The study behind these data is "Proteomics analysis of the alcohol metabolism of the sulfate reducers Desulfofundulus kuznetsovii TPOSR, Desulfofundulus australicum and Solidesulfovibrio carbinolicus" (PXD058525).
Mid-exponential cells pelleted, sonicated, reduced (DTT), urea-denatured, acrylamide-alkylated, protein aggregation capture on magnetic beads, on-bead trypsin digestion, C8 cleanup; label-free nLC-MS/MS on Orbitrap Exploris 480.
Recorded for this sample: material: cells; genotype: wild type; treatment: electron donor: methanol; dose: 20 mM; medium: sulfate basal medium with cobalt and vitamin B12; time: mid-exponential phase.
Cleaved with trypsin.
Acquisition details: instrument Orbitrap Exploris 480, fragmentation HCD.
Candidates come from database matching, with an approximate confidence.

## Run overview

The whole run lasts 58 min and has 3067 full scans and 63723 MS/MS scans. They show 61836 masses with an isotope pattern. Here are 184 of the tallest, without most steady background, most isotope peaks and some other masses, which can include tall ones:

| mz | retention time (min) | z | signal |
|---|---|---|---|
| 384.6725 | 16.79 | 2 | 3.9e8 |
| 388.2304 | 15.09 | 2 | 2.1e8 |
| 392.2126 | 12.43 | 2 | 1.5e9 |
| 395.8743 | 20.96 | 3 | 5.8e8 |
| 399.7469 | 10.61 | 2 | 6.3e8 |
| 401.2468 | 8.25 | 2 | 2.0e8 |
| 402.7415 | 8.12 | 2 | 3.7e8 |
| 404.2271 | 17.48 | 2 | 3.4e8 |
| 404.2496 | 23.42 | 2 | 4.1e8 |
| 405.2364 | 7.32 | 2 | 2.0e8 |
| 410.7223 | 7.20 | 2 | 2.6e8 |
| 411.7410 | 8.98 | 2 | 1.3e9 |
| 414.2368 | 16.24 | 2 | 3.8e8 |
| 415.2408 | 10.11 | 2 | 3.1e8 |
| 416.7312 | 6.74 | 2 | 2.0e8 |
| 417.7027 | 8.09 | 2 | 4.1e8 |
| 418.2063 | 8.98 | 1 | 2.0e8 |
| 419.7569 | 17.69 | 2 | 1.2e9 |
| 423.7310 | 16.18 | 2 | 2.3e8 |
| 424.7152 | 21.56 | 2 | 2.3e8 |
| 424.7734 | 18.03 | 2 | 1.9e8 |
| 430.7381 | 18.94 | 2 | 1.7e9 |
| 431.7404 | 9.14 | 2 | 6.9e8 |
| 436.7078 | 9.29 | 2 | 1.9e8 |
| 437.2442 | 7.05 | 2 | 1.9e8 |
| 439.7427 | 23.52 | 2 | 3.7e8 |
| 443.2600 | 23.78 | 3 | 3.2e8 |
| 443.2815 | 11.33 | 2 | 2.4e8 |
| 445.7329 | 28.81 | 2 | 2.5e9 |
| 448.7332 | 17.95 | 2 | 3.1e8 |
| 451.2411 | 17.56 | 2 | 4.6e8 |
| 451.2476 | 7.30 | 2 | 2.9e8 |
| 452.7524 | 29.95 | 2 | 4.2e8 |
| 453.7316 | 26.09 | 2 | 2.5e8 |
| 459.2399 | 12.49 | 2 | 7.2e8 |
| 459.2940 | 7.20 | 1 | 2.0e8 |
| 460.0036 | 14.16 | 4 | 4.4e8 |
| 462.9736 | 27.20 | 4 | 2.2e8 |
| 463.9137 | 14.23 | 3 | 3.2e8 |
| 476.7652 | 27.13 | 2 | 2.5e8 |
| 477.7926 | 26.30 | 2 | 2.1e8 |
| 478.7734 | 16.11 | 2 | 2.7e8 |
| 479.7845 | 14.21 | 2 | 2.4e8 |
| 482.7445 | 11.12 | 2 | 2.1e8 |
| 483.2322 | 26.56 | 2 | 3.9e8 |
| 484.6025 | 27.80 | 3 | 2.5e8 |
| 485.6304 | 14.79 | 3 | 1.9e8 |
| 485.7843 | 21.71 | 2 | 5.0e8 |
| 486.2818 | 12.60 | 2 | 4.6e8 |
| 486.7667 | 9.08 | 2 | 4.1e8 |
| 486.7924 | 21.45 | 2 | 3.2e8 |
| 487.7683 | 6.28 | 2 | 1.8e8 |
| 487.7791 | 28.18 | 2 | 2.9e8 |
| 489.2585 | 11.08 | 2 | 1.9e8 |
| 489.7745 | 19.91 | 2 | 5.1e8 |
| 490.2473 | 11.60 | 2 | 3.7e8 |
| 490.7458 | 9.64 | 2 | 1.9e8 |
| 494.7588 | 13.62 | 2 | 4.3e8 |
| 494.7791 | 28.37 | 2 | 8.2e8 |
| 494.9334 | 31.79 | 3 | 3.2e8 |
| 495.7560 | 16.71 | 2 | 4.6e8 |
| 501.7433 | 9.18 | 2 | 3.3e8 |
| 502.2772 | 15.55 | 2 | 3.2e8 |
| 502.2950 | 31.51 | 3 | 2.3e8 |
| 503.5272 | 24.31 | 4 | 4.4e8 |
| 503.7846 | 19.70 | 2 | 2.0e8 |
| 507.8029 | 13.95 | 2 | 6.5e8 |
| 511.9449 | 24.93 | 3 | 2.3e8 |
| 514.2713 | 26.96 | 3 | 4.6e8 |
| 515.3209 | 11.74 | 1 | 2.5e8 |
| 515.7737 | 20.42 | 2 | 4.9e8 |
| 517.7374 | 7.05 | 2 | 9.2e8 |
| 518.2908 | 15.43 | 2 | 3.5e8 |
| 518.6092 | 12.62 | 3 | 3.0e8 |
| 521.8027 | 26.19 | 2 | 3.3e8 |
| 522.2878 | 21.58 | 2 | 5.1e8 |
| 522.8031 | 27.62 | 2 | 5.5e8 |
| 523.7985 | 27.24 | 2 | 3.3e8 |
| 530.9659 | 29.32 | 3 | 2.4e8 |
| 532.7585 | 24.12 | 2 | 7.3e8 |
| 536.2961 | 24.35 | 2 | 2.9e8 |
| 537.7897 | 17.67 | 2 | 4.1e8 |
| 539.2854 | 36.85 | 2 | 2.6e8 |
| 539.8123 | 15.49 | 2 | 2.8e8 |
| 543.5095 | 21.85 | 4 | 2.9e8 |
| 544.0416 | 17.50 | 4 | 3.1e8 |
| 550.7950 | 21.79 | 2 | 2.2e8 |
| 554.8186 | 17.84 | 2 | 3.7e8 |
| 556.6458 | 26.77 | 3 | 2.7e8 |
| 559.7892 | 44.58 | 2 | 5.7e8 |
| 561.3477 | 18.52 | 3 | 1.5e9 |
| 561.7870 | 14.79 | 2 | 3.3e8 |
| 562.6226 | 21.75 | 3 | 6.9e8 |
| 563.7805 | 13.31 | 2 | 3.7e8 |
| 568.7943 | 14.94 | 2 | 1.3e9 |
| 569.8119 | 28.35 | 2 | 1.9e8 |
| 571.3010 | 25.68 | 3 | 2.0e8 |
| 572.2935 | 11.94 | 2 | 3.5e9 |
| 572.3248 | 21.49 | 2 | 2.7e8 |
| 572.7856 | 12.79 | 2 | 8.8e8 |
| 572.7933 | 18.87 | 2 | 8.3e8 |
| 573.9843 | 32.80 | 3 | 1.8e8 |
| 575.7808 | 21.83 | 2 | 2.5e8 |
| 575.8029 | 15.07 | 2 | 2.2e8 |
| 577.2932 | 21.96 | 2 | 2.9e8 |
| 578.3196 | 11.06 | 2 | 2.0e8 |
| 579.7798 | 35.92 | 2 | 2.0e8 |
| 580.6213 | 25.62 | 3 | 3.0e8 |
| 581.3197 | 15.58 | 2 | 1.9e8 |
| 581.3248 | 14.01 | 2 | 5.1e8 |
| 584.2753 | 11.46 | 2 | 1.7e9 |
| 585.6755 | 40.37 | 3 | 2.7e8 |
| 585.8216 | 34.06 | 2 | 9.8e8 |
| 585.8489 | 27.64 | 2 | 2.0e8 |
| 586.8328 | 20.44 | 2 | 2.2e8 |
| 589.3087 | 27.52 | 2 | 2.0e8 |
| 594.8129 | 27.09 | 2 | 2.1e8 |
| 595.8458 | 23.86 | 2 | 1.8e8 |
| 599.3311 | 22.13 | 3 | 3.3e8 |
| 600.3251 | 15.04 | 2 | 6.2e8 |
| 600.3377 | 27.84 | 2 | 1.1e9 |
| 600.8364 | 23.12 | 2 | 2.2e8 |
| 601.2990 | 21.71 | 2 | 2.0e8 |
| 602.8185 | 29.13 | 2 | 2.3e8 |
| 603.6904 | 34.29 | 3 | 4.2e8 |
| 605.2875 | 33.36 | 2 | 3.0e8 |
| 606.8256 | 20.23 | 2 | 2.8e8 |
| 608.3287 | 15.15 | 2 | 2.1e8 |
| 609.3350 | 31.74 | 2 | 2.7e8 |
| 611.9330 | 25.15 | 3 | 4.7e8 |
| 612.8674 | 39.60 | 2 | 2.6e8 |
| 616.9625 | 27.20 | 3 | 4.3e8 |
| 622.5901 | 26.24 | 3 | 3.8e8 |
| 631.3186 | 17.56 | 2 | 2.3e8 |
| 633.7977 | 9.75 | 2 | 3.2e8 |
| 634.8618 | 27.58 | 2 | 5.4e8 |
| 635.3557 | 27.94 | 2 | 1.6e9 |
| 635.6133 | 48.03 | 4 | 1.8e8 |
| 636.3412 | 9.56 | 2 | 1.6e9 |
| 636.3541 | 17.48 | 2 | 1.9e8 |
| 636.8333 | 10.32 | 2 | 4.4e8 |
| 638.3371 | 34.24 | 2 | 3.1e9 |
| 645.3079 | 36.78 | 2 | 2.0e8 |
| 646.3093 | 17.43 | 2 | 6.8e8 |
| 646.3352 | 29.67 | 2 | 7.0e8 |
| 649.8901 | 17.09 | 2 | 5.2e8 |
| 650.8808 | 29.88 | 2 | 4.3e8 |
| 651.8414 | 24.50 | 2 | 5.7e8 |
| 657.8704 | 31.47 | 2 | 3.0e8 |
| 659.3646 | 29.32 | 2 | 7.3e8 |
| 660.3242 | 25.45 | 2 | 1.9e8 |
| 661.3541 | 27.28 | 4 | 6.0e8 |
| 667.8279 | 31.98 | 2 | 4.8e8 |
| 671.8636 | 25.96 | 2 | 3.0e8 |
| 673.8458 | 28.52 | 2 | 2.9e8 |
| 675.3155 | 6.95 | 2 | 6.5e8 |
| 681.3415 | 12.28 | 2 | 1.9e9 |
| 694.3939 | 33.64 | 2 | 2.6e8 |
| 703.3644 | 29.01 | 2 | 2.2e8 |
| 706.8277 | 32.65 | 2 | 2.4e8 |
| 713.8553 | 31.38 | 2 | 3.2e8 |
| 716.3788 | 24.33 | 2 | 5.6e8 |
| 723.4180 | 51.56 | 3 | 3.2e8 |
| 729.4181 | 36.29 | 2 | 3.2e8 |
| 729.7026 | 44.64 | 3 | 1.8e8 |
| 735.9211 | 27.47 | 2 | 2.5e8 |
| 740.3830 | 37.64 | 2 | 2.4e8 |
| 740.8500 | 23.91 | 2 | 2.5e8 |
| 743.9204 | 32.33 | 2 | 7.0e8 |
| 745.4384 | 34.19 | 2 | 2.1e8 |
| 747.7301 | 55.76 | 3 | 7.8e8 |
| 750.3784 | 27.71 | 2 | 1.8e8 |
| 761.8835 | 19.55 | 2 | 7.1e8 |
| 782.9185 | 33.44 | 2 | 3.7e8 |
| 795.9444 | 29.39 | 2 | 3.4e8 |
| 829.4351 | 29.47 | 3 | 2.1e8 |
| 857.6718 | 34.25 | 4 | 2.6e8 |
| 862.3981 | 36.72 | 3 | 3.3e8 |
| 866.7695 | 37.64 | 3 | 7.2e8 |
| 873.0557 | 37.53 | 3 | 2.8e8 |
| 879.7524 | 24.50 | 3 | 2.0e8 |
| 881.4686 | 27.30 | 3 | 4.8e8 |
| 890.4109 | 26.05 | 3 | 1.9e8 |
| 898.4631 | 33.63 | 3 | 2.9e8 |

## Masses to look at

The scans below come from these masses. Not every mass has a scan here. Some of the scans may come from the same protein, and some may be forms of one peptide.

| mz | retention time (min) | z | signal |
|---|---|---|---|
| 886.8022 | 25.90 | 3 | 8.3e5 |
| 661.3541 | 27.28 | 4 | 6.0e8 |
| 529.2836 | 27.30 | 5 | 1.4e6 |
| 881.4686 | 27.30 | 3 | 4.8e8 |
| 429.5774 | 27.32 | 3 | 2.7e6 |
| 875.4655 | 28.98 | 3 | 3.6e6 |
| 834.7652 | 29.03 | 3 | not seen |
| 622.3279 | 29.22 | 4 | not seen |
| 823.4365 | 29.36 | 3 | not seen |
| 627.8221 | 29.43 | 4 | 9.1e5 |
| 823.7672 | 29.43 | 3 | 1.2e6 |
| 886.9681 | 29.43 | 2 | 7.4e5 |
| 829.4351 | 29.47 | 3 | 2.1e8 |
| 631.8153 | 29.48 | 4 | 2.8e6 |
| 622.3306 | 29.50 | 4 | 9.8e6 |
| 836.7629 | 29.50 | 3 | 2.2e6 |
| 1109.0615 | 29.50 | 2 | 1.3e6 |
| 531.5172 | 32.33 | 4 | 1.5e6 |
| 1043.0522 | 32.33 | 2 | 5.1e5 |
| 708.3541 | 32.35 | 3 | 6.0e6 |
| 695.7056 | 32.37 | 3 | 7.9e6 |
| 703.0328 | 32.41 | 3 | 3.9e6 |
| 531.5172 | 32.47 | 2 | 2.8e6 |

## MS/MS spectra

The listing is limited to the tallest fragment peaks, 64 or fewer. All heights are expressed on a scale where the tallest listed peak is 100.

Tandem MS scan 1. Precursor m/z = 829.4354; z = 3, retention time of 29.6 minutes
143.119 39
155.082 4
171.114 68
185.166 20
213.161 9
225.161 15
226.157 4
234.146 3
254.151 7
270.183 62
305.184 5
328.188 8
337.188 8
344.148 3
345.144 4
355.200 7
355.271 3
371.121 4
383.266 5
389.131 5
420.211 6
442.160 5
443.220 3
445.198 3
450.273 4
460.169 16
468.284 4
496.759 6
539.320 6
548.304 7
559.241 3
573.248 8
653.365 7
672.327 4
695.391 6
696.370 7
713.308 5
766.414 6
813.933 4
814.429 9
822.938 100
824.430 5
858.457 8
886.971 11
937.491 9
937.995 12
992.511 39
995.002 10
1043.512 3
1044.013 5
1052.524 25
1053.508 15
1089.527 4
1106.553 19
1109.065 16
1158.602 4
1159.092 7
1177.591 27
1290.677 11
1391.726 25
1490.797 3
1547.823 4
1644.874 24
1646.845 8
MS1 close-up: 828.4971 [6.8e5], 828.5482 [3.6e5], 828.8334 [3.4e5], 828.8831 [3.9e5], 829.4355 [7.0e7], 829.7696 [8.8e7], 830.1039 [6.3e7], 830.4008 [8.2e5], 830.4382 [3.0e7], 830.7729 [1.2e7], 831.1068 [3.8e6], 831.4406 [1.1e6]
Peak annotations: 234.146 y2 +SK, 305.184 y3 +A, 420.211 y4 +D, 548.304 y5 +K, 766.414 y7 +AF, 992.511 y9 +PE, 496.759 y9++, 1106.553 y10 +N, 1177.591 y11 +A, 1290.677 y12 +I, 1391.726 y13 +T, 696.370 y13++, 1490.797 y14 +V, 1547.823 y15 +G, 1644.874 y16 +P, 822.938 y16++, 858.457 y17++ +A, 886.971 y18++ +G, 937.491 y19++ +T, 995.002 y20++ +D, 1052.524 y21++ +D, 1109.065 y22++ +I, 1158.602 y23++ +V, 171.114 b2 +AV, 270.183 b3 +V, 383.266 b4 +I, 1089.527 y10-NH3, 813.933 y16-H2O++, 814.429 y16-NH3++, 1043.512 y21-H2O++, 1044.013 y21-NH3++, 143.119 a2, 355.271 a4, 155.082 int PG, 185.166 int VI-CO, 213.161 int VI, 254.151 int PGV, 328.188 int VID, 344.148 int IDD, 345.144 int DTGA, 355.200 int PGVT, 389.131 int DDTG, 443.220 int VIDD, 445.198 int IDDT, 468.284 int PGVTI, 539.320 int PGVTIA, 937.995 y19++ iso1
Call: AVVIDDTGAPGVTIANPEAFKDASK
Match confidence: 0.99

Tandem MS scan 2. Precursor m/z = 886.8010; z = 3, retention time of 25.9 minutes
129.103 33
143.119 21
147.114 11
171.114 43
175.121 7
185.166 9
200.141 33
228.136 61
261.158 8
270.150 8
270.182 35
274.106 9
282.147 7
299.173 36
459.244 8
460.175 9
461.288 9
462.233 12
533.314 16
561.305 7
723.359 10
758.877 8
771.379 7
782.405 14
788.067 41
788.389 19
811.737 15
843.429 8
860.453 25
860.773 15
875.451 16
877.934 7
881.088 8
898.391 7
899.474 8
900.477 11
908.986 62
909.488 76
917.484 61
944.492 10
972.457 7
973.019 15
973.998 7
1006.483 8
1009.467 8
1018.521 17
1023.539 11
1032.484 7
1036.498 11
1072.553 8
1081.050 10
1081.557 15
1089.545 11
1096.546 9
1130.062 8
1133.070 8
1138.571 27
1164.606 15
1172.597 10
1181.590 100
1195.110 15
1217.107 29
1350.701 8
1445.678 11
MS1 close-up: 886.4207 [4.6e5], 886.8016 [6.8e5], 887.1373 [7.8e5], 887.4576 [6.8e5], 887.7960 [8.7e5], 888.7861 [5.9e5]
Against scan 1, the neutral mass is about 172.10 Da heavier. Recurring here: that scan's b2 and b3. Shifted by that mass, divided by the ion's charge: that scan's y9 to 1164.606 (y10 here), y13++ to 782.405 (y14++ here), y16++ to 908.986 (y17++ here), y17++ to 944.492 (y18++ here), y18++ to 973.019 (y19++ here).
Peak annotations: 175.121 y1 +R, 461.288 y4 +ASK, 1164.606 y10, 782.405 y14++, 860.453 y16++ +GV, 908.986 y17++ +P, 944.492 y18++ +A, 973.019 y19++ +G, 1023.539 y20++ +T, 1081.050 y21++ +D, 1138.571 y22++ +D, 1195.110 y23++ +I, 171.114 b2 +AV, 270.182 b3 +V, 771.379 b8, 723.359 y13-NH3++, 900.477 y17-NH3++, 1072.553 y21-NH3++, 1130.062 y22-NH3++, 143.119 a2, 274.106 int DTG, 299.173 int IAN, 909.488 y17++ iso1, 1081.557 y21++ iso1
Call: AVVIDDTGAPGVTIANP[+15.9949]EAFKDASKR
Match confidence: 0.70
Also possible: another sequence or form, 0.30

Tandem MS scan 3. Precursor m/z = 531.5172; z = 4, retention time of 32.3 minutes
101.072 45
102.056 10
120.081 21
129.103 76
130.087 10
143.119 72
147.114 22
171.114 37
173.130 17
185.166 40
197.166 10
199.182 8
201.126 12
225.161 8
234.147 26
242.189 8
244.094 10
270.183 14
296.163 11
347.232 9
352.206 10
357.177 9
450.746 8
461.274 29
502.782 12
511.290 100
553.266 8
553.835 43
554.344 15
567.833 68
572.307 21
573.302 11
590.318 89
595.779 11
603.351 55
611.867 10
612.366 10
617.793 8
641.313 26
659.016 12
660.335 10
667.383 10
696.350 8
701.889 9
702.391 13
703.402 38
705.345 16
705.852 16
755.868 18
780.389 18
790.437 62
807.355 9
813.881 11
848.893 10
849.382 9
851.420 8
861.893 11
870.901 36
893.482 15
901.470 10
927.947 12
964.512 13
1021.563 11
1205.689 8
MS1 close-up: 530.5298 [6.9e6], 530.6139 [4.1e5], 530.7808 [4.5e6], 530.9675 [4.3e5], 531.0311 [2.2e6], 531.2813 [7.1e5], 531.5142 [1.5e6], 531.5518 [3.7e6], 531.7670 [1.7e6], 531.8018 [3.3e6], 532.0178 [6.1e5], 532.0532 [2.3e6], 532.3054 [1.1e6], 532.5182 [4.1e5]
Peak annotations: no assignments
Call: none found

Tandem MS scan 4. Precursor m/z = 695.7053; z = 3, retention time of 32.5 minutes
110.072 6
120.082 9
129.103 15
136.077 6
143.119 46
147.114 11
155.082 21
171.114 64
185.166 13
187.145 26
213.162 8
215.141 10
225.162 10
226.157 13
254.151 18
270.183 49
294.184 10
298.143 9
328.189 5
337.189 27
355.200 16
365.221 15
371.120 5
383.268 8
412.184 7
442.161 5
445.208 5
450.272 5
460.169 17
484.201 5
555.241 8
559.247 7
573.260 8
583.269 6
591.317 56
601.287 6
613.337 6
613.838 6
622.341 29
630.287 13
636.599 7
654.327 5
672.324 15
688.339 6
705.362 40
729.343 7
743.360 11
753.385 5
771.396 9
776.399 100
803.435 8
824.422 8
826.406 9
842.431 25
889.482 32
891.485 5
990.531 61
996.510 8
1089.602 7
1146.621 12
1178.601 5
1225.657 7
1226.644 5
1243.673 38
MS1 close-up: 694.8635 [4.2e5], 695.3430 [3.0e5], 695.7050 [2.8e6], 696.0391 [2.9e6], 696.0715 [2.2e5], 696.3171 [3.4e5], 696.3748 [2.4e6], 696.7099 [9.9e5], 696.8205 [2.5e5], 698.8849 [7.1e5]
Relative to scan 1, this peptide measures about 401.19 Da lighter. Recurring here: that scan's b2, b3 and b4. Shifted by that mass: that scan's y5 to 147.114 (y1 here), y7 to 365.221 (y3 here), y9 to 591.317 (y5 here), y10 to 705.362 (y6 here), y11 to 776.399 (y7 here).
Peak annotations: 147.114 y1 +K, 294.184 y2 +F, 365.221 y3 +A, 591.317 y5 +PE, 705.362 y6 +N, 776.399 y7 +A, 889.482 y8 +I, 990.531 y9 +T, 1089.602 y10 +V, 1146.621 y11 +G, 1243.673 y12 +P, 622.341 y12++, 171.114 b2 +AV, 270.183 b3 +V, 383.268 b4 +I, 771.396 b8, 842.431 b9 +A, 996.510 b11 +PG, 129.103 y1-H2O, 688.339 y6-NH3, 1225.657 y12-H2O, 1226.644 y12-NH3, 613.337 y12-H2O++, 753.385 b8-H2O, 824.422 b9-H2O, 143.119 a2, 155.082 int PG, 185.166 int VI-CO, 187.145 int TI-CO, 213.162 int VI, 215.141 int TI, 254.151 int PGV, 298.143 int PEA, 328.189 int VID, 355.200 int PGVT, 412.184 int ANPE, 445.208 int PEAF, 120.082 imm. F, 613.838 y12-H2O++ iso1
Call: AVVIDDTGAPGVTIANPEAFK
Match confidence: 0.99

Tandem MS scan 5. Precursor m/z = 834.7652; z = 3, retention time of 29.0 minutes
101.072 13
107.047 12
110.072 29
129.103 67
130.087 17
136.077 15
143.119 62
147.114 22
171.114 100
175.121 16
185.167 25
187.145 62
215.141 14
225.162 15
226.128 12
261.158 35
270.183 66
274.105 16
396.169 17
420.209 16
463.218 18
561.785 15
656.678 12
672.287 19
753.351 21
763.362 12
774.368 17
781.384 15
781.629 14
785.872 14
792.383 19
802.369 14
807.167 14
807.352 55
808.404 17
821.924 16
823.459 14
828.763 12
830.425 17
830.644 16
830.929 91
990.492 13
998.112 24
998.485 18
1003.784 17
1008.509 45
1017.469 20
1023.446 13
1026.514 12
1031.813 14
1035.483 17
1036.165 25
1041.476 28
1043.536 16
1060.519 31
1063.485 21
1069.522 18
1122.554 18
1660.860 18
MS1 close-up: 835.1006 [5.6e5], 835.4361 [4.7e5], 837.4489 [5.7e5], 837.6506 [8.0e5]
Peak annotations: 147.114 y1 +K, 420.209 y4 +DAS, 1008.509 y9, 1122.554 y10 +N, 561.785 y10++, 1660.860 y16, 830.929 y16++, 1060.519 y21++, 171.114 b2 +AV, 270.183 b3 +V, 129.103 y1-H2O, 130.087 y1-NH3, 990.492 y9-H2O, 821.924 y16-H2O++, 143.119 a2, 828.763 parent-H2O+++, 274.105 int DTG
Call: AVVIDDTGAPGVTIANP[+15.9949]EAFKDASK
Match confidence: 0.35
Also possible: another sequence or form, 0.65

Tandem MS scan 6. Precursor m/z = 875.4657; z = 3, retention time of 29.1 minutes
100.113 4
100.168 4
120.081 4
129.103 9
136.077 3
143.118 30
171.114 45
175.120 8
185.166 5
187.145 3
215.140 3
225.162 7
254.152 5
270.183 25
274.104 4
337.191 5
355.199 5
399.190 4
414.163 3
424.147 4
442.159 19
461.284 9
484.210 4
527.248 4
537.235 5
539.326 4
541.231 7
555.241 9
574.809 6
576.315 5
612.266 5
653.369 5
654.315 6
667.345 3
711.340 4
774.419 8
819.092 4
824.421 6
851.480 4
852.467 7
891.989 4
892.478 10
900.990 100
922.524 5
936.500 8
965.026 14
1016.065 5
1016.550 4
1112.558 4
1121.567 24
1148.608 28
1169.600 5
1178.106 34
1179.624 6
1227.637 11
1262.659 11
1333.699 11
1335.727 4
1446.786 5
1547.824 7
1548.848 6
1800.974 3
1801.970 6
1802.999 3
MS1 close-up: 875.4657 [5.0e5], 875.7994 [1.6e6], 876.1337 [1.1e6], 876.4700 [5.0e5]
Peak annotations: 175.120 y1 +R, 461.284 y4 +ASK, 576.315 y5 +D, 851.480 y7 +FK, 922.524 y8 +A, 1148.608 y10 +PE, 574.809 y10++, 1262.659 y11 +N, 1333.699 y12 +A, 667.345 y12++, 1446.786 y13 +I, 1547.824 y14 +T, 774.419 y14++, 852.467 y16++ +GV, 1800.974 y17 +P, 900.990 y17++, 936.500 y18++ +A, 965.026 y19++ +G, 1121.567 y22++ +DDT[-18.0106], 1178.106 y23++ +I, 1227.637 y24++ +V, 171.114 b2 +AV, 270.183 b3 +V, 824.421 b9, 891.989 y17-H2O++, 892.478 y17-NH3++, 1112.558 y22-H2O++, 1169.600 y23-NH3++, 143.118 a2, 187.145 int TI-CO, 215.140 int TI, 254.152 int PGV, 274.104 int DAS, 355.199 int PGVT, 539.326 int PGVTIA, 120.081 imm. F, 1801.970 y17 iso1
Call: AVVIDDT[-18.0106]GAPGVTIANPEAFKDASKR
Match confidence: 0.35
Also possible: AVVID[-18.0106]DTGAPGVTIANPEAFKDASKR, 0.25; AVVIDD[-18.0106]TGAPGVTIANPEAFKDASKR, 0.25
These differ only in where the modification sits.

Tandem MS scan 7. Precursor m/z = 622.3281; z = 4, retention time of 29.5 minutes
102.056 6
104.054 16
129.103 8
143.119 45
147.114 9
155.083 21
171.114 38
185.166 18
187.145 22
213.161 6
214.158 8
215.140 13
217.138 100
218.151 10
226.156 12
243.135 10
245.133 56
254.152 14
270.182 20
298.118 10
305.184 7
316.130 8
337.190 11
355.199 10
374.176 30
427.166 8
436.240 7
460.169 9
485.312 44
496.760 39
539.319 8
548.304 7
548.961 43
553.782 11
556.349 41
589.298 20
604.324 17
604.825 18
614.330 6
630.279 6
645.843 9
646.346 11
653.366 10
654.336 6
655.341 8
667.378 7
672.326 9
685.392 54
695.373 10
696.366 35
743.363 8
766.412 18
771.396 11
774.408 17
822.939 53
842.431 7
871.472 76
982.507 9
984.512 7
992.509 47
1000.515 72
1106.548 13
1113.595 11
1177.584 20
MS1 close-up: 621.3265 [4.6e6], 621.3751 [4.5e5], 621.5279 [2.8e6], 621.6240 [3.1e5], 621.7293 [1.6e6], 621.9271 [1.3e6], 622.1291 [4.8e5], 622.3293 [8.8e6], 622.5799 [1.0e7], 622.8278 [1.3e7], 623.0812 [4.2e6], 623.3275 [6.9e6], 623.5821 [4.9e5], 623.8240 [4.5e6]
The same neutral mass as scan 1, in a different charge state and at about the same time. Shared peaks include scan 1's y5, y7, y9, y9++, y10, y11, y13++ and y16++.
Peak annotations: 147.114 y1 +K, 305.184 y3 +AS, 548.304 y5 +KD, 695.373 y6 +F, 766.412 y7 +A, 992.509 y9 +PE, 496.760 y9++, 1106.548 y10 +N, 553.782 y10++, 1177.584 y11 +A, 589.298 y11++, 645.843 y12++ +I, 696.366 y13++ +T, 774.408 y15++ +GV, 822.939 y16++ +P, 548.961 y16+++, 171.114 b2 +AV, 270.182 b3 +V, 771.396 b8, 842.431 b9 +A, 129.103 y1-H2O, 143.119 a2, 254.152 int PGV, 355.199 int PGVT, 539.319 int PGVTIA, 102.056 imm. E, 646.346 y12++ iso1
Call: AVVIDDTGAPGVTIANPEAFKDASK
Match confidence: 0.99
Further peaks fit a co-eluting peptide: MLEWEAPAVAK [z=2] - 218.151 y2, 245.133 b2, 374.176 b3, 485.312 y5, 556.349 y6, 685.392 y7, 871.472 y8, 1000.515 y9, 1113.595 y10

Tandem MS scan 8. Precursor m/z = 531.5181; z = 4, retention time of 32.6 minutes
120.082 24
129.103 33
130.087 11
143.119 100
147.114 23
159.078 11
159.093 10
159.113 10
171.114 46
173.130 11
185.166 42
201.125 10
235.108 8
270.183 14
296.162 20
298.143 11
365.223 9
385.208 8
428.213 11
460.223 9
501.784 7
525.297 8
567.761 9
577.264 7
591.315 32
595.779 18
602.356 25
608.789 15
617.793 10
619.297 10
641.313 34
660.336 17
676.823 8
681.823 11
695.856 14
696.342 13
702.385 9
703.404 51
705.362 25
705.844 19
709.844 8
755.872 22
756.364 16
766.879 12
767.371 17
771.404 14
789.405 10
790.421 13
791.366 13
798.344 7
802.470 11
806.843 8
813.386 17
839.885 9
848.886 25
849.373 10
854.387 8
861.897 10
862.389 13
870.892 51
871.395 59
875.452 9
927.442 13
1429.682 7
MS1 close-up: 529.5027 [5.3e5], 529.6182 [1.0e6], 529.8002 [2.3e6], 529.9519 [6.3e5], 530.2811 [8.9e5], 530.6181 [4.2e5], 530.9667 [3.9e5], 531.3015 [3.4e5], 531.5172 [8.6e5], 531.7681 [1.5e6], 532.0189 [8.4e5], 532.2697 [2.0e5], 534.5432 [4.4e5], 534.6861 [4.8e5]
Peak annotations: no assignments
Call: unknown

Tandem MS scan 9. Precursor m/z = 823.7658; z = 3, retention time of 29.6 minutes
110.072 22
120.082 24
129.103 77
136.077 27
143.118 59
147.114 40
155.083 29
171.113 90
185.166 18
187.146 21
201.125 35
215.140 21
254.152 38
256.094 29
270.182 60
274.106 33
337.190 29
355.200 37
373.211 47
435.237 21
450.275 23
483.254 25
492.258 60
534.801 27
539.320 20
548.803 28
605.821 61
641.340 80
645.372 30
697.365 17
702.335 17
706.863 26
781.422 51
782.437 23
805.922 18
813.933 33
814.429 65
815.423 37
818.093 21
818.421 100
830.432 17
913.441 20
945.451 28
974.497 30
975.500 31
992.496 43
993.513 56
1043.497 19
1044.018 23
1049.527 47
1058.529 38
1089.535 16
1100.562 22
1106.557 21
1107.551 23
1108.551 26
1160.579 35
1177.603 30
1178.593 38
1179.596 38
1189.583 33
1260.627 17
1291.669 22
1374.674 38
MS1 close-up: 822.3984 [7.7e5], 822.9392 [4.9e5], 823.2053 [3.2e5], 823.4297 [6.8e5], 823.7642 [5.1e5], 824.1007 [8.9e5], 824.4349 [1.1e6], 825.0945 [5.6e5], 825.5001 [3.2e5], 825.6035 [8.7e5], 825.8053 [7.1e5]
Peak annotations: no assignments
Call: unassigned

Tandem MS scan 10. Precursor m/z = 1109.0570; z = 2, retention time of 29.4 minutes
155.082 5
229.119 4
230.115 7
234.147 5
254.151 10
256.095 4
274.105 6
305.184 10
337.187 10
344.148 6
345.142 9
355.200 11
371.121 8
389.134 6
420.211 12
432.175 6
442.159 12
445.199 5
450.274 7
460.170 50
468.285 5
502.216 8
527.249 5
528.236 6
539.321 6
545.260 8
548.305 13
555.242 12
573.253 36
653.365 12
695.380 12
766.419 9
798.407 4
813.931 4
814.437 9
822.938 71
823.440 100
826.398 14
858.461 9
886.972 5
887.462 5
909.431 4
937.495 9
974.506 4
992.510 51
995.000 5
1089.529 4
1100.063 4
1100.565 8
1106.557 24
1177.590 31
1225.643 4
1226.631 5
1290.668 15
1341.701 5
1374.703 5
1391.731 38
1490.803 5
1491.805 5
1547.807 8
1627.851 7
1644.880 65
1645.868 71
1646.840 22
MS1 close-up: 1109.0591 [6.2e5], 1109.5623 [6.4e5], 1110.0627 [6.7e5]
Compared with scan 7, this peptide measures about 269.18 Da lighter. The two peak together, so the shorter may have broken off the longer in the ion source. Shared peaks include that scan's y3, y5, y6, y7, y9, y10, y11 and y16++. Shifted by that mass: scan 7's b8 to 502.216 (b5 here), b9 to 573.253 (b6 here).
Peak annotations: 234.147 y2 +SK, 305.184 y3 +A, 420.211 y4 +D, 548.305 y5 +K, 695.380 y6 +F, 766.419 y7 +A, 992.510 y9 +PE, 1106.557 y10 +N, 1177.590 y11 +A, 1290.668 y12 +I, 1391.731 y13 +T, 1490.803 y14 +V, 1547.807 y15 +G, 1644.880 y16 +P, 822.938 y16++, 858.461 y17++ +A, 886.972 y18++ +G, 937.495 y19++ +T, 995.000 y20++ +D, 229.119 b2 +ID, 344.148 b3 +D, 445.199 b4 +T, 502.216 b5 +G, 573.253 b6 +A, 826.398 b9 +PGV, 974.506 y9-H2O, 1089.529 y10-NH3, 1374.703 y13-NH3, 1627.851 y16-NH3, 813.931 y16-H2O++, 814.437 y16-NH3++, 555.242 b6-H2O, 909.431 b10-H2O, 545.260 a6, 798.407 a9, 1100.063 parent-H2O++, 1100.565 parent-NH3++, 155.082 int PG, 230.115 int TGA, 254.151 int PGV, 256.095 int DTG-H2O, 274.105 int DTG, 345.142 int DTGA, 355.200 int PGVT, 389.134 int DDTG, 468.285 int PGVTI, 539.321 int PGVTIA, 823.440 y16++ iso1, 1491.805 y14 iso1
Call: IDDTGAPGVTIANPEAFKDASK
Match confidence: 0.99

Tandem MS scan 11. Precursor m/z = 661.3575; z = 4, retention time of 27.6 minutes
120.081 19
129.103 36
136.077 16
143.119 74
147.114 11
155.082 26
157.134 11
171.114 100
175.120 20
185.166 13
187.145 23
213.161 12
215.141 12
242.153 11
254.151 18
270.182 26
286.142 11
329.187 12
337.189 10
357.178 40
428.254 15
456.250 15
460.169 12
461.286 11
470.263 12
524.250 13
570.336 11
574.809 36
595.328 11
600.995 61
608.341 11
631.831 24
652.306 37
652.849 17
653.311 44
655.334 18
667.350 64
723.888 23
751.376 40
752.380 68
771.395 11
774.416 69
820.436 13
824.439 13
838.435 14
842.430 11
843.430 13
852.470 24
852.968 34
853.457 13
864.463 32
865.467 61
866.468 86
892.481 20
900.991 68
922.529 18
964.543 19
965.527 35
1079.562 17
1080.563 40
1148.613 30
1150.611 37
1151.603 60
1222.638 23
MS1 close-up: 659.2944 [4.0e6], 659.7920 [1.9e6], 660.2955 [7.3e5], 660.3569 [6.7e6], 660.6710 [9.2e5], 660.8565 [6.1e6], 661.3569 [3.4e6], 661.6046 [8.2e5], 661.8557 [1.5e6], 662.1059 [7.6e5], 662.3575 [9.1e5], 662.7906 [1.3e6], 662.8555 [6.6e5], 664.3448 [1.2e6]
Relative to scan 1, the neutral mass is about 156.12 Da heavier. Recurring here: that scan's b2 and b3. Moved by the same mass, divided by the ion's charge: scan 1's y9 to 1148.613 (y10 here), y9++ to 574.809 (y10++ here), y13++ to 774.416 (y14++ here), y16++ to 900.991 (y17++ here).
Peak annotations: 175.120 y1 +R, 461.286 y4 +ASK, 1148.613 y10, 574.809 y10++, 631.831 y11++ +N, 667.350 y12++ +A, 723.888 y13++ +I, 774.416 y14++ +T, 852.470 y16++ +GV, 900.991 y17++ +P, 600.995 y17+++, 171.114 b2 +AV, 270.182 b3 +V, 771.395 b8, 842.430 b9 +A, 892.481 y17-NH3++, 143.119 a2, 254.151 int PGV, 120.081 imm. F, 852.968 y16++ iso1
Call: AVVIDDTGAPGVTIANPEAFKDASKR
Match confidence: 0.99

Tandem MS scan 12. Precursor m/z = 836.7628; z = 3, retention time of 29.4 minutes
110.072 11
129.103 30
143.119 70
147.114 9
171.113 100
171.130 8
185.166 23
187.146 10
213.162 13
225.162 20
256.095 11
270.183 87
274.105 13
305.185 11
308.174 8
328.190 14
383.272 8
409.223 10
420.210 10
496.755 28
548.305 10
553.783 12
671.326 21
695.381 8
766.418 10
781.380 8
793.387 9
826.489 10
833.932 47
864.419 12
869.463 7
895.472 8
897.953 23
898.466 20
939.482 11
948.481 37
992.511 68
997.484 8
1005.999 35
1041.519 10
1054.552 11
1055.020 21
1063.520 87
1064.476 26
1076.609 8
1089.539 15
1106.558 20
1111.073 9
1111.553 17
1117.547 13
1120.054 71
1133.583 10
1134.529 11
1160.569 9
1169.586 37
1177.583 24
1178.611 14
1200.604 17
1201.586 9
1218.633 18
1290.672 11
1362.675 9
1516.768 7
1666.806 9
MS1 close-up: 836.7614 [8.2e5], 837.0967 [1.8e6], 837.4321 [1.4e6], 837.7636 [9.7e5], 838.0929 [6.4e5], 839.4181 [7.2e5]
Peak annotations: no assignments
Call: unknown

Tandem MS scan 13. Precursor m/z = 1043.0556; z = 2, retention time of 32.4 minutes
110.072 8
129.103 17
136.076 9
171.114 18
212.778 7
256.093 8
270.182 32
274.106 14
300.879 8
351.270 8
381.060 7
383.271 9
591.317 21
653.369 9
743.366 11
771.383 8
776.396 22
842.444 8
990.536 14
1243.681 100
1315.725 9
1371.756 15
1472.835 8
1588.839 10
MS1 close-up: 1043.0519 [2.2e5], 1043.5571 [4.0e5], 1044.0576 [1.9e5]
The same neutral mass as scan 4, at another charge and at about the same time. Recurring here: that scan's b3, b4, b8, b9, y5, y7, y9 and y12.
Peak annotations: 591.317 y5, 776.396 y7 +AN, 990.536 y9 +TI, 1243.681 y12 +PGV, 1371.756 y14 +GA, 171.114 b2 +AV, 270.182 b3 +V, 383.271 b4 +I, 771.383 b8, 842.444 b9 +A, 129.103 y1-H2O, 256.093 int DTG-H2O, 274.106 int DTG
Call: AVVIDDTGAPGVTIANPEAFK
Match confidence: 0.90

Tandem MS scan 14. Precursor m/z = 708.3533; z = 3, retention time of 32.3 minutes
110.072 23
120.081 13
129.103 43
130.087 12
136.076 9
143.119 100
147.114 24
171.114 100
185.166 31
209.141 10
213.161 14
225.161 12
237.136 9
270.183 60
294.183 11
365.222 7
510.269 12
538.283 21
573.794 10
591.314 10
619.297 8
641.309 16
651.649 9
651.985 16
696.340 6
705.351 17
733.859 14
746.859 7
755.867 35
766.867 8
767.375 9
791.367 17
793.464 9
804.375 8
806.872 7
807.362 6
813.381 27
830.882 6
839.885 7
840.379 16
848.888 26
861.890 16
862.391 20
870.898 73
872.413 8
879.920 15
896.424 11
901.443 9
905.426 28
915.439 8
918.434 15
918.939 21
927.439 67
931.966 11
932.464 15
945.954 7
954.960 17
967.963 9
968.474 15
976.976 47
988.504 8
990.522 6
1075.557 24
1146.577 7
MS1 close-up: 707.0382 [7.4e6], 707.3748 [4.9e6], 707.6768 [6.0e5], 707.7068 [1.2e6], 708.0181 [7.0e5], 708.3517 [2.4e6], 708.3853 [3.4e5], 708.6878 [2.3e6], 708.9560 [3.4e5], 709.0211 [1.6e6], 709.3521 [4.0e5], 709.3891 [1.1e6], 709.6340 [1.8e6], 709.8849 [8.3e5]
Peak annotations: no assignments
Call: no reliable match

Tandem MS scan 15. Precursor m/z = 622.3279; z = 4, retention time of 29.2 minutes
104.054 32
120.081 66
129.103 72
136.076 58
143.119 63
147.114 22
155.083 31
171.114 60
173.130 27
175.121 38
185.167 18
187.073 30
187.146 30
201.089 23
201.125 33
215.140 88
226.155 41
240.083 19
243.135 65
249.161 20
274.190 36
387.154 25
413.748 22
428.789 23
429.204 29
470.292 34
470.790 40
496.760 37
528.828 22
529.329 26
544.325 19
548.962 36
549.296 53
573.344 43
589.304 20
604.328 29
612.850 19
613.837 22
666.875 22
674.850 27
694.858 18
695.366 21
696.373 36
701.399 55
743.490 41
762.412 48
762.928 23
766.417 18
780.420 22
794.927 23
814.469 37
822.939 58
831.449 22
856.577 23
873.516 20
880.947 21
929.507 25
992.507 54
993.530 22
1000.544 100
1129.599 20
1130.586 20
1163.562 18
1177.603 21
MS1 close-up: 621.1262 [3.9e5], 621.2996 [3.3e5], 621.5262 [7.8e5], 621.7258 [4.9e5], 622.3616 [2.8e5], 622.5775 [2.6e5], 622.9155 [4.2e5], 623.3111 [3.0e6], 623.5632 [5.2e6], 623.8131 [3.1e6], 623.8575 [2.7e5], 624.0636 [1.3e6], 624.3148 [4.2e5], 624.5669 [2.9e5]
Same precursor as scan 7 and at about the same time. Recurring here: scan 7's y7, y9, y9++, y11, y11++, y13++, y16++ and y16+++.
Peak annotations: 147.114 y1 +K, 766.417 y7, 992.507 y9 +PE, 496.760 y9++, 1177.603 y11 +AN, 589.304 y11++, 696.373 y13++ +TI, 822.939 y16++ +PGV, 548.962 y16+++, 171.114 b2 +AV, 129.103 y1-H2O, 143.119 a2, 120.081 imm. F, 549.296 y16+++ iso1
Call: AVVIDDTGAPGVTIANPEAFKDASK
Match confidence: 0.90

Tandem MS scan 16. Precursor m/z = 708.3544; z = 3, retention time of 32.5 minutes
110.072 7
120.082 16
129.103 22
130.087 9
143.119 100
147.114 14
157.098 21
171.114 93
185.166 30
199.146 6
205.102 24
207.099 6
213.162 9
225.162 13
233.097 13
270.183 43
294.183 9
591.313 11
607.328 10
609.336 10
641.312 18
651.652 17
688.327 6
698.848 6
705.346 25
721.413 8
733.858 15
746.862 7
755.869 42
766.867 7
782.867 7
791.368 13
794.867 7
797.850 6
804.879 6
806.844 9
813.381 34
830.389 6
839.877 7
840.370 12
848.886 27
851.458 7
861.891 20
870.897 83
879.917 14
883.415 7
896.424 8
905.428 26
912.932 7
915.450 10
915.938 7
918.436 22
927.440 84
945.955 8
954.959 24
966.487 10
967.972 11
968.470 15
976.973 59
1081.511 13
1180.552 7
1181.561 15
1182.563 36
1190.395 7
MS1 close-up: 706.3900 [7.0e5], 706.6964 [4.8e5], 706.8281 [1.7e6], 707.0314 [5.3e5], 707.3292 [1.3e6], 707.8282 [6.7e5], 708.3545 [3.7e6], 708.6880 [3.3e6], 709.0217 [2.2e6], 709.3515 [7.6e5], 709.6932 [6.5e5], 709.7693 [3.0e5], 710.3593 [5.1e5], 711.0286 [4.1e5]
Against scan 4, this peptide measures about 37.95 Da heavier. Shared peaks include scan 4's b2, b3, y1 and y2. Moved by the same mass, divided by the ion's charge: that scan's y12++ to 641.312.
Peak annotations: 147.114 y1 +K, 294.183 y2 +F, 641.312 y12++, 705.346 y14++ +GA, 755.869 y15++ +T, 813.381 y16++ +D, 870.897 y17++ +D, 976.973 y19++ +VI, 651.652 y19+++, 171.114 b2 +AV, 270.183 b3 +V, 129.103 y1-H2O, 130.087 y1-NH3, 746.862 y15-H2O++, 861.891 y17-H2O++, 918.436 y18-H2O++, 967.972 y19-H2O++, 143.119 a2, 157.098 int GV, 185.166 int VI-CO, 199.146 int VV, 213.162 int VI, 120.082 imm. F, 968.470 y19-H2O++ iso1
Call: AVVIDDTGAPGVTIANPEAFK and a calcium ion in place of two protons (+37.947 Da), position not fixed by the fragments
Match confidence: 0.90

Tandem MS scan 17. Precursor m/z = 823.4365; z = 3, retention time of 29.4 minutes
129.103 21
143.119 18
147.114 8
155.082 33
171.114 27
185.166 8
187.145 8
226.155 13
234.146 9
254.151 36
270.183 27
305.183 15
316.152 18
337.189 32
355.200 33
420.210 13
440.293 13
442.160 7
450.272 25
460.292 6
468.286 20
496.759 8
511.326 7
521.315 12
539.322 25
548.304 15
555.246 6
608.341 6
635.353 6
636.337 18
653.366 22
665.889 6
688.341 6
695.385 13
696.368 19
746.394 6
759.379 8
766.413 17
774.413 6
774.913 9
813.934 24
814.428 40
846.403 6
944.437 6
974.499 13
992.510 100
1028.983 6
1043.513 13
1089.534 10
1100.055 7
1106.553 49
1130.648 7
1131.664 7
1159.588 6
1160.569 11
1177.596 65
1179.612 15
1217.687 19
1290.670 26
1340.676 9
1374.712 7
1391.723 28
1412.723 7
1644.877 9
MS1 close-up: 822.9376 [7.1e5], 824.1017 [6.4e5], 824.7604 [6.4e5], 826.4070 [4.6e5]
Peak annotations: 147.114 y1 +K, 234.146 y2 +S, 305.183 y3 +A, 420.210 y4 +D, 548.304 y5 +K, 766.413 y7 +AF, 992.510 y9 +PE, 496.759 y9++, 1106.553 y10 +N, 1177.596 y11 +A, 1290.670 y12 +I, 1391.723 y13 +T, 774.413 y15++ +GV, 1644.877 y16 +P, 1043.513 y21++, 1100.055 y22++ +I, 171.114 b2 +AV, 270.183 b3 +V, 129.103 y1-H2O, 974.499 y9-H2O, 1089.534 y10-NH3, 1159.588 y11-H2O, 1160.569 y11-NH3, 813.934 y16-H2O++, 814.428 y16-NH3++, 143.119 a2, 155.082 int PG, 254.151 int PGV, 355.200 int PGVT, 468.286 int PGVTI, 539.322 int PGVTIA, 774.913 y15++ iso1
Call: AVVIDDT[-18.0106]GAPGVTIANPEAFKDASK
Match confidence: 0.25
Also possible: AVVIDD[-18.0106]TGAPGVTIANPEAFKDASK, 0.15; AVVID[-18.0106]DTGAPGVTIANPEAFKDASK, 0.15; another sequence or form, 0.45
These differ only in where the modification sits.

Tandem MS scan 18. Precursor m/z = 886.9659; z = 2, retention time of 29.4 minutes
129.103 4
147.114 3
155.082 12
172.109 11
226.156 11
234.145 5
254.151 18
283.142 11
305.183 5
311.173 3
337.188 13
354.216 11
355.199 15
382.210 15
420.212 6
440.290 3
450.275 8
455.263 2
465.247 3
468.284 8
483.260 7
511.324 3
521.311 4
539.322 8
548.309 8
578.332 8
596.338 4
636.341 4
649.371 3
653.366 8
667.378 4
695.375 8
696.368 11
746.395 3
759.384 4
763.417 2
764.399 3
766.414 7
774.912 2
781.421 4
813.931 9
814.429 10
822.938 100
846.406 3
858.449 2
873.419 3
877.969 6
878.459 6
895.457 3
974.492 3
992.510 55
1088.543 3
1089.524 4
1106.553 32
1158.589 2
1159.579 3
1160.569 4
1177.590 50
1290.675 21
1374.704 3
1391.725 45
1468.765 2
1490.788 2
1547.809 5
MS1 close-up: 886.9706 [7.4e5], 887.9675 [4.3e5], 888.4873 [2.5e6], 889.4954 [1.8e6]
Against scan 10, this peptide measures about 444.18 Da lighter. Recurring here: scan 10's y10, y11, y12, y13, y14, y15, y16++ and y17++. Moved by the same mass: scan 10's b9 to 382.210 (b5 here).
Peak annotations: 147.114 y1 +K, 234.145 y2 +S, 305.183 y3 +A, 420.212 y4 +D, 548.309 y5 +K, 695.375 y6 +F, 766.414 y7 +A, 895.457 y8 +E, 992.510 y9 +P, 1106.553 y10 +N, 1177.590 y11 +A, 1290.675 y12 +I, 1391.725 y13 +T, 696.368 y13++, 1490.788 y14 +V, 1547.809 y15 +G, 822.938 y16++ +P, 858.449 y17++ +A, 283.142 b4, 382.210 b5 +V, 483.260 b6 +T, 596.338 b7 +I, 667.378 b8 +A, 781.421 b9 +N, 1468.765 b15, 129.103 y1-H2O, 974.492 y9-H2O, 1088.543 y10-H2O, 1089.524 y10-NH3, 1159.579 y11-H2O, 1160.569 y11-NH3, 1374.704 y13-NH3, 813.931 y16-H2O++, 814.429 y16-NH3++, 465.247 b6-H2O, 578.332 b7-H2O, 649.371 b8-H2O, 763.417 b9-H2O, 764.399 b9-NH3, 354.216 a5, 455.263 a6, 877.969 parent-H2O++, 878.459 parent-NH3++, 155.082 int PG, 254.151 int PGV, 355.199 int PGVT, 468.284 int PGVTI, 539.322 int PGVTIA
Call: GAPGVTIANPEAFKDASK
Match confidence: 0.99

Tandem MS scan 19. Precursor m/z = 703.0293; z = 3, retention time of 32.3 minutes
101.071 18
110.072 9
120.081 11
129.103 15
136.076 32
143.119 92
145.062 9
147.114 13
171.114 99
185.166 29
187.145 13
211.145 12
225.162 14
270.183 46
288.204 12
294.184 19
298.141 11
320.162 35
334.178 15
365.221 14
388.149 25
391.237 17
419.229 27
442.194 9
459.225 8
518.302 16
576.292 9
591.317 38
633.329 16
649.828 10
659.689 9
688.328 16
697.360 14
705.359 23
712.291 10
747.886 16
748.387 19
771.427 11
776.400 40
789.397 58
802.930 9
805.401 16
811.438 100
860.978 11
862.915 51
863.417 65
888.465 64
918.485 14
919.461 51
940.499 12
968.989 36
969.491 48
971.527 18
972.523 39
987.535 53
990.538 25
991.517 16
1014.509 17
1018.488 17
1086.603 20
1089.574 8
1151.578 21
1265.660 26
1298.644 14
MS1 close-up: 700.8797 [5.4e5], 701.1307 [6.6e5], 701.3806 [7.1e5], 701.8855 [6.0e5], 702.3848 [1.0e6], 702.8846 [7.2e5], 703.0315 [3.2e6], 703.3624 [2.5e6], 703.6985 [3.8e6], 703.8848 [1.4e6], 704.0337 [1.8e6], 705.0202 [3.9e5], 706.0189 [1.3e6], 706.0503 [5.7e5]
Peak annotations: no assignments
Call: unknown

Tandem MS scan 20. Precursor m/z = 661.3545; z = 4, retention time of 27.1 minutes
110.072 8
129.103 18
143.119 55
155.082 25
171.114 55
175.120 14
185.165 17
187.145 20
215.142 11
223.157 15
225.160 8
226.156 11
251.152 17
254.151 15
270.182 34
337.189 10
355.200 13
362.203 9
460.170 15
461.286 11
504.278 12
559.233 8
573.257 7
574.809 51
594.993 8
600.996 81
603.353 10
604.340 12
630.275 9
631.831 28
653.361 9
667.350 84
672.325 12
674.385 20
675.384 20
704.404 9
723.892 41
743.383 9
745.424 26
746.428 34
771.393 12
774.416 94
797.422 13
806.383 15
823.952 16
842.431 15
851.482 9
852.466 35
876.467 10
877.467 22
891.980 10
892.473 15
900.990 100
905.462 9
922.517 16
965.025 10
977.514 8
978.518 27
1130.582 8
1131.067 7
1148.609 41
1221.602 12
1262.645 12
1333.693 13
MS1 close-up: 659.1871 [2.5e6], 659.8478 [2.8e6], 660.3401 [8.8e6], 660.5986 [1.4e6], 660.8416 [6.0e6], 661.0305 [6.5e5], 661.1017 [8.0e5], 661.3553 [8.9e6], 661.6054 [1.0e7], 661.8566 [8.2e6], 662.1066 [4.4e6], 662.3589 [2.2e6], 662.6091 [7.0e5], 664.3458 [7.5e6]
Same precursor as scan 11. Shared peaks include scan 11's y10++, y11++, y12++, y13++, y14++, y16++, y17++ and y17+++.
Peak annotations: 175.120 y1 +R, 461.286 y4 +ASK, 704.404 y6 +KD, 851.482 y7 +F, 922.517 y8 +A, 1148.609 y10 +PE, 574.809 y10++, 1262.645 y11 +N, 631.831 y11++, 1333.693 y12 +A, 667.350 y12++, 723.892 y13++ +I, 774.416 y14++ +T, 823.952 y15++ +V, 852.466 y16++ +G, 900.990 y17++ +P, 600.996 y17+++, 965.025 y19++ +GA, 171.114 b2 +AV, 270.182 b3 +V, 771.393 b8, 842.431 b9 +A, 891.980 y17-H2O++, 892.473 y17-NH3++, 143.119 a2, 155.082 int PG, 187.145 int TI-CO, 215.142 int TI, 254.151 int PGV, 355.200 int PGVT
Call: AVVIDDTGAPGVTIANPEAFKDASKR
Match confidence: 0.99

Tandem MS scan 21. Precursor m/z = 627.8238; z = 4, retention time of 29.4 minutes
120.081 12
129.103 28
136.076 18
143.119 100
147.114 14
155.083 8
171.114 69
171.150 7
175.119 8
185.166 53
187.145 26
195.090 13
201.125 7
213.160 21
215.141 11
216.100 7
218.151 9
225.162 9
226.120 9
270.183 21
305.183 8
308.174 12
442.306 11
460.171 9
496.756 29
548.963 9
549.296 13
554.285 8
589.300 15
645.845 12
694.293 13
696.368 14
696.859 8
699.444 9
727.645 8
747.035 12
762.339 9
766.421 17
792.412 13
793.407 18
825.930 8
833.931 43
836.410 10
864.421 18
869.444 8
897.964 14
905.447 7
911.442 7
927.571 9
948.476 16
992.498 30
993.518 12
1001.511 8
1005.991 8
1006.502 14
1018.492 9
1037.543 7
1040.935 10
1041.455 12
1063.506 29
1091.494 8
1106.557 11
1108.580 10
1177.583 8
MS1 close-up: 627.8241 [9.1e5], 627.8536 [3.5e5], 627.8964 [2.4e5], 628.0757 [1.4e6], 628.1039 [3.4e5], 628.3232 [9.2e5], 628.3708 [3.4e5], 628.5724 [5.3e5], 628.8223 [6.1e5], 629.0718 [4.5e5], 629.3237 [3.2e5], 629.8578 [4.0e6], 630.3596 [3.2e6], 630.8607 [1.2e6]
Peak annotations: no assignments
Call: not identified

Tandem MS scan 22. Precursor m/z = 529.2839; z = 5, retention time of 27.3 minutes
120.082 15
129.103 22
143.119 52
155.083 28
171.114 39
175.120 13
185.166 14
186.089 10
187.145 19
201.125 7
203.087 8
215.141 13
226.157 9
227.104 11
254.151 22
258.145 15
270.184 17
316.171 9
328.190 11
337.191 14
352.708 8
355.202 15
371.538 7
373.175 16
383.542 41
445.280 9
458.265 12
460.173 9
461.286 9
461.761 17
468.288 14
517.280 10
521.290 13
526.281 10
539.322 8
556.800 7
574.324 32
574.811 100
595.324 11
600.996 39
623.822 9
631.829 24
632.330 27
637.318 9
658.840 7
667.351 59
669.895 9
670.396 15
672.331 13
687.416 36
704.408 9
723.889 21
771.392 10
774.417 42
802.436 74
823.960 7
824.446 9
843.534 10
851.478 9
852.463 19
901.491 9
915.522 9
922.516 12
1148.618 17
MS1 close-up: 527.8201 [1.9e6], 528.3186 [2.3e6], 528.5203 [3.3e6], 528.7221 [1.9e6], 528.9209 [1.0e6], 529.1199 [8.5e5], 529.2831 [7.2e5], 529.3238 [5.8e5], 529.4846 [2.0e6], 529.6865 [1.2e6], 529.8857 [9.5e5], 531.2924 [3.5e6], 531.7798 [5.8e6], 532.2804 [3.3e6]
Same neutral mass as scan 20, at another charge and at about the same time. The peaks in common include scan 20's y10, y10++, y11++, y12++, y13++, y14++, y16++ and y17+++.
Peak annotations: 175.120 y1 +R, 461.286 y4 +ASK, 704.408 y6 +KD, 352.708 y6++, 851.478 y7 +F, 922.516 y8 +A, 461.761 y8++, 526.281 y9++ +E, 1148.618 y10 +P, 574.811 y10++, 383.542 y10+++, 631.829 y11++ +N, 667.351 y12++ +A, 723.889 y13++ +I, 774.417 y14++ +T, 852.463 y16++ +GV, 600.996 y17+++ +P, 171.114 b2 +AV, 270.184 b3 +V, 771.392 b8, 517.280 y9-H2O++, 658.840 y12-NH3++, 143.119 a2, 155.083 int PG, 186.089 int AN, 187.145 int TI-CO, 201.125 int VT, 215.141 int TI, 227.104 int PE, 254.151 int PGV, 258.145 int GVT, 328.190 int VID, 355.202 int PGVT, 539.322 int PGVTIA, 120.082 imm. F, 632.330 y11++ iso1
Call: AVVIDDTGAPGVTIANPEAFKDASKR
Match confidence: 0.99

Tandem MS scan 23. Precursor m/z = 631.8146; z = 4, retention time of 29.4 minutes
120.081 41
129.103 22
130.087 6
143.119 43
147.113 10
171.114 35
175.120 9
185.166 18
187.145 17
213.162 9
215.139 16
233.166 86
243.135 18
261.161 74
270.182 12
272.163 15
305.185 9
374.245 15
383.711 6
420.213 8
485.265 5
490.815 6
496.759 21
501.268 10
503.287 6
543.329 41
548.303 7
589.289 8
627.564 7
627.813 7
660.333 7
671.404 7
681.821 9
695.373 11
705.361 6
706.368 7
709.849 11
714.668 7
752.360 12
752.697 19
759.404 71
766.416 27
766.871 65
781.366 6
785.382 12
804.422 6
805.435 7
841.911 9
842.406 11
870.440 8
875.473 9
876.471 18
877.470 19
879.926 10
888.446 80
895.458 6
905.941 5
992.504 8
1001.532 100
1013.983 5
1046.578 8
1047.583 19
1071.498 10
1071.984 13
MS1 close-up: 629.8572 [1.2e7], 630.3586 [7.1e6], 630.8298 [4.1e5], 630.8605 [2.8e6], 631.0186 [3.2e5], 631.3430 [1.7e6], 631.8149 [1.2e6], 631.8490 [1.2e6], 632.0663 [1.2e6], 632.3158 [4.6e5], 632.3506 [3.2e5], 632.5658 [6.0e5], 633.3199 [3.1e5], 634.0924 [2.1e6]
Peak annotations: no assignments
Call: no reliable match

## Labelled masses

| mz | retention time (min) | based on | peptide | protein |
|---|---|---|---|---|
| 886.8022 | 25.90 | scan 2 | AVVIDDTGAPGVTIANP[+15.9949]EAFKDASKR (uncertain) | Aldehyde ferredoxin oxidoreductase (A0A4V0YQC8), if the peptide is right |
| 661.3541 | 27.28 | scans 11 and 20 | AVVIDDTGAPGVTIANPEAFKDASKR | Aldehyde ferredoxin oxidoreductase (A0A4V0YQC8) |
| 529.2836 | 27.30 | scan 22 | AVVIDDTGAPGVTIANPEAFKDASKR | Aldehyde ferredoxin oxidoreductase (A0A4V0YQC8) |
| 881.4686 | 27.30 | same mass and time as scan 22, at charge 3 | AVVIDDTGAPGVTIANPEAFKDASKR | Aldehyde ferredoxin oxidoreductase (A0A4V0YQC8) |
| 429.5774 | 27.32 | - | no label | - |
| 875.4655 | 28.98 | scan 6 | AVVIDDT[-18.0106]GAPGVTIANPEAFKDASKR (site uncertain) | Aldehyde ferredoxin oxidoreductase (A0A4V0YQC8) |
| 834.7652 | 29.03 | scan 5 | AVVIDDTGAPGVTIANP[+15.9949]EAFKDASK (only a guess) | Aldehyde ferredoxin oxidoreductase (A0A4V0YQC8), if the peptide is right |
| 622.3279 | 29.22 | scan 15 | AVVIDDTGAPGVTIANPEAFKDASK | Aldehyde ferredoxin oxidoreductase (A0A4V0YQC8) |
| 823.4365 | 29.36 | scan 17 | AVVIDDT[-18.0106]GAPGVTIANPEAFKDASK (only a guess) | Aldehyde ferredoxin oxidoreductase (A0A4V0YQC8), if the peptide is right |
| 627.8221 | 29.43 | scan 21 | no label | - |
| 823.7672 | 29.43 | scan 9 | no label | - |
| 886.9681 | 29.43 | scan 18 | GAPGVTIANPEAFKDASK | Aldehyde ferredoxin oxidoreductase (A0A4V0YQC8) |
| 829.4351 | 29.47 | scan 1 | AVVIDDTGAPGVTIANPEAFKDASK | Aldehyde ferredoxin oxidoreductase (A0A4V0YQC8) |
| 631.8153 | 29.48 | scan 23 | no label | - |
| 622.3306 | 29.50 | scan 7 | AVVIDDTGAPGVTIANPEAFKDASK | Aldehyde ferredoxin oxidoreductase (A0A4V0YQC8) |
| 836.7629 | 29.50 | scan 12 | no label | - |
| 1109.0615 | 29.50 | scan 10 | IDDTGAPGVTIANPEAFKDASK | Aldehyde ferredoxin oxidoreductase (A0A4V0YQC8) |
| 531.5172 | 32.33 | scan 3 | no label | - |
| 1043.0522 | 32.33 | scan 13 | AVVIDDTGAPGVTIANPEAFK | Aldehyde ferredoxin oxidoreductase (A0A4V0YQC8) |
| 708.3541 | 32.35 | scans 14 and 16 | AVVIDDTGAPGVTIANPEAFK plus a calcium ion in place of two protons (+37.947 Da), site not determined | Aldehyde ferredoxin oxidoreductase (A0A4V0YQC8) |
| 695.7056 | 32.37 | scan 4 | AVVIDDTGAPGVTIANPEAFK | Aldehyde ferredoxin oxidoreductase (A0A4V0YQC8) |
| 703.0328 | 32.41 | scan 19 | no label | - |
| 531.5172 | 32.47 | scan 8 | no label | - |

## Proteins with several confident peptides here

- Scans 1, 4, 6, 7, 10, 11, 13, 15, 16, 18, 20 and 22: 5 peptides of Aldehyde ferredoxin oxidoreductase (C3Y92_00790, A0A4V0YQC8, Solidesulfovibrio carbinolicus). These scans cover residues 200-225 of its 575 residues. Scans 2, 5 and 17 may belong here too.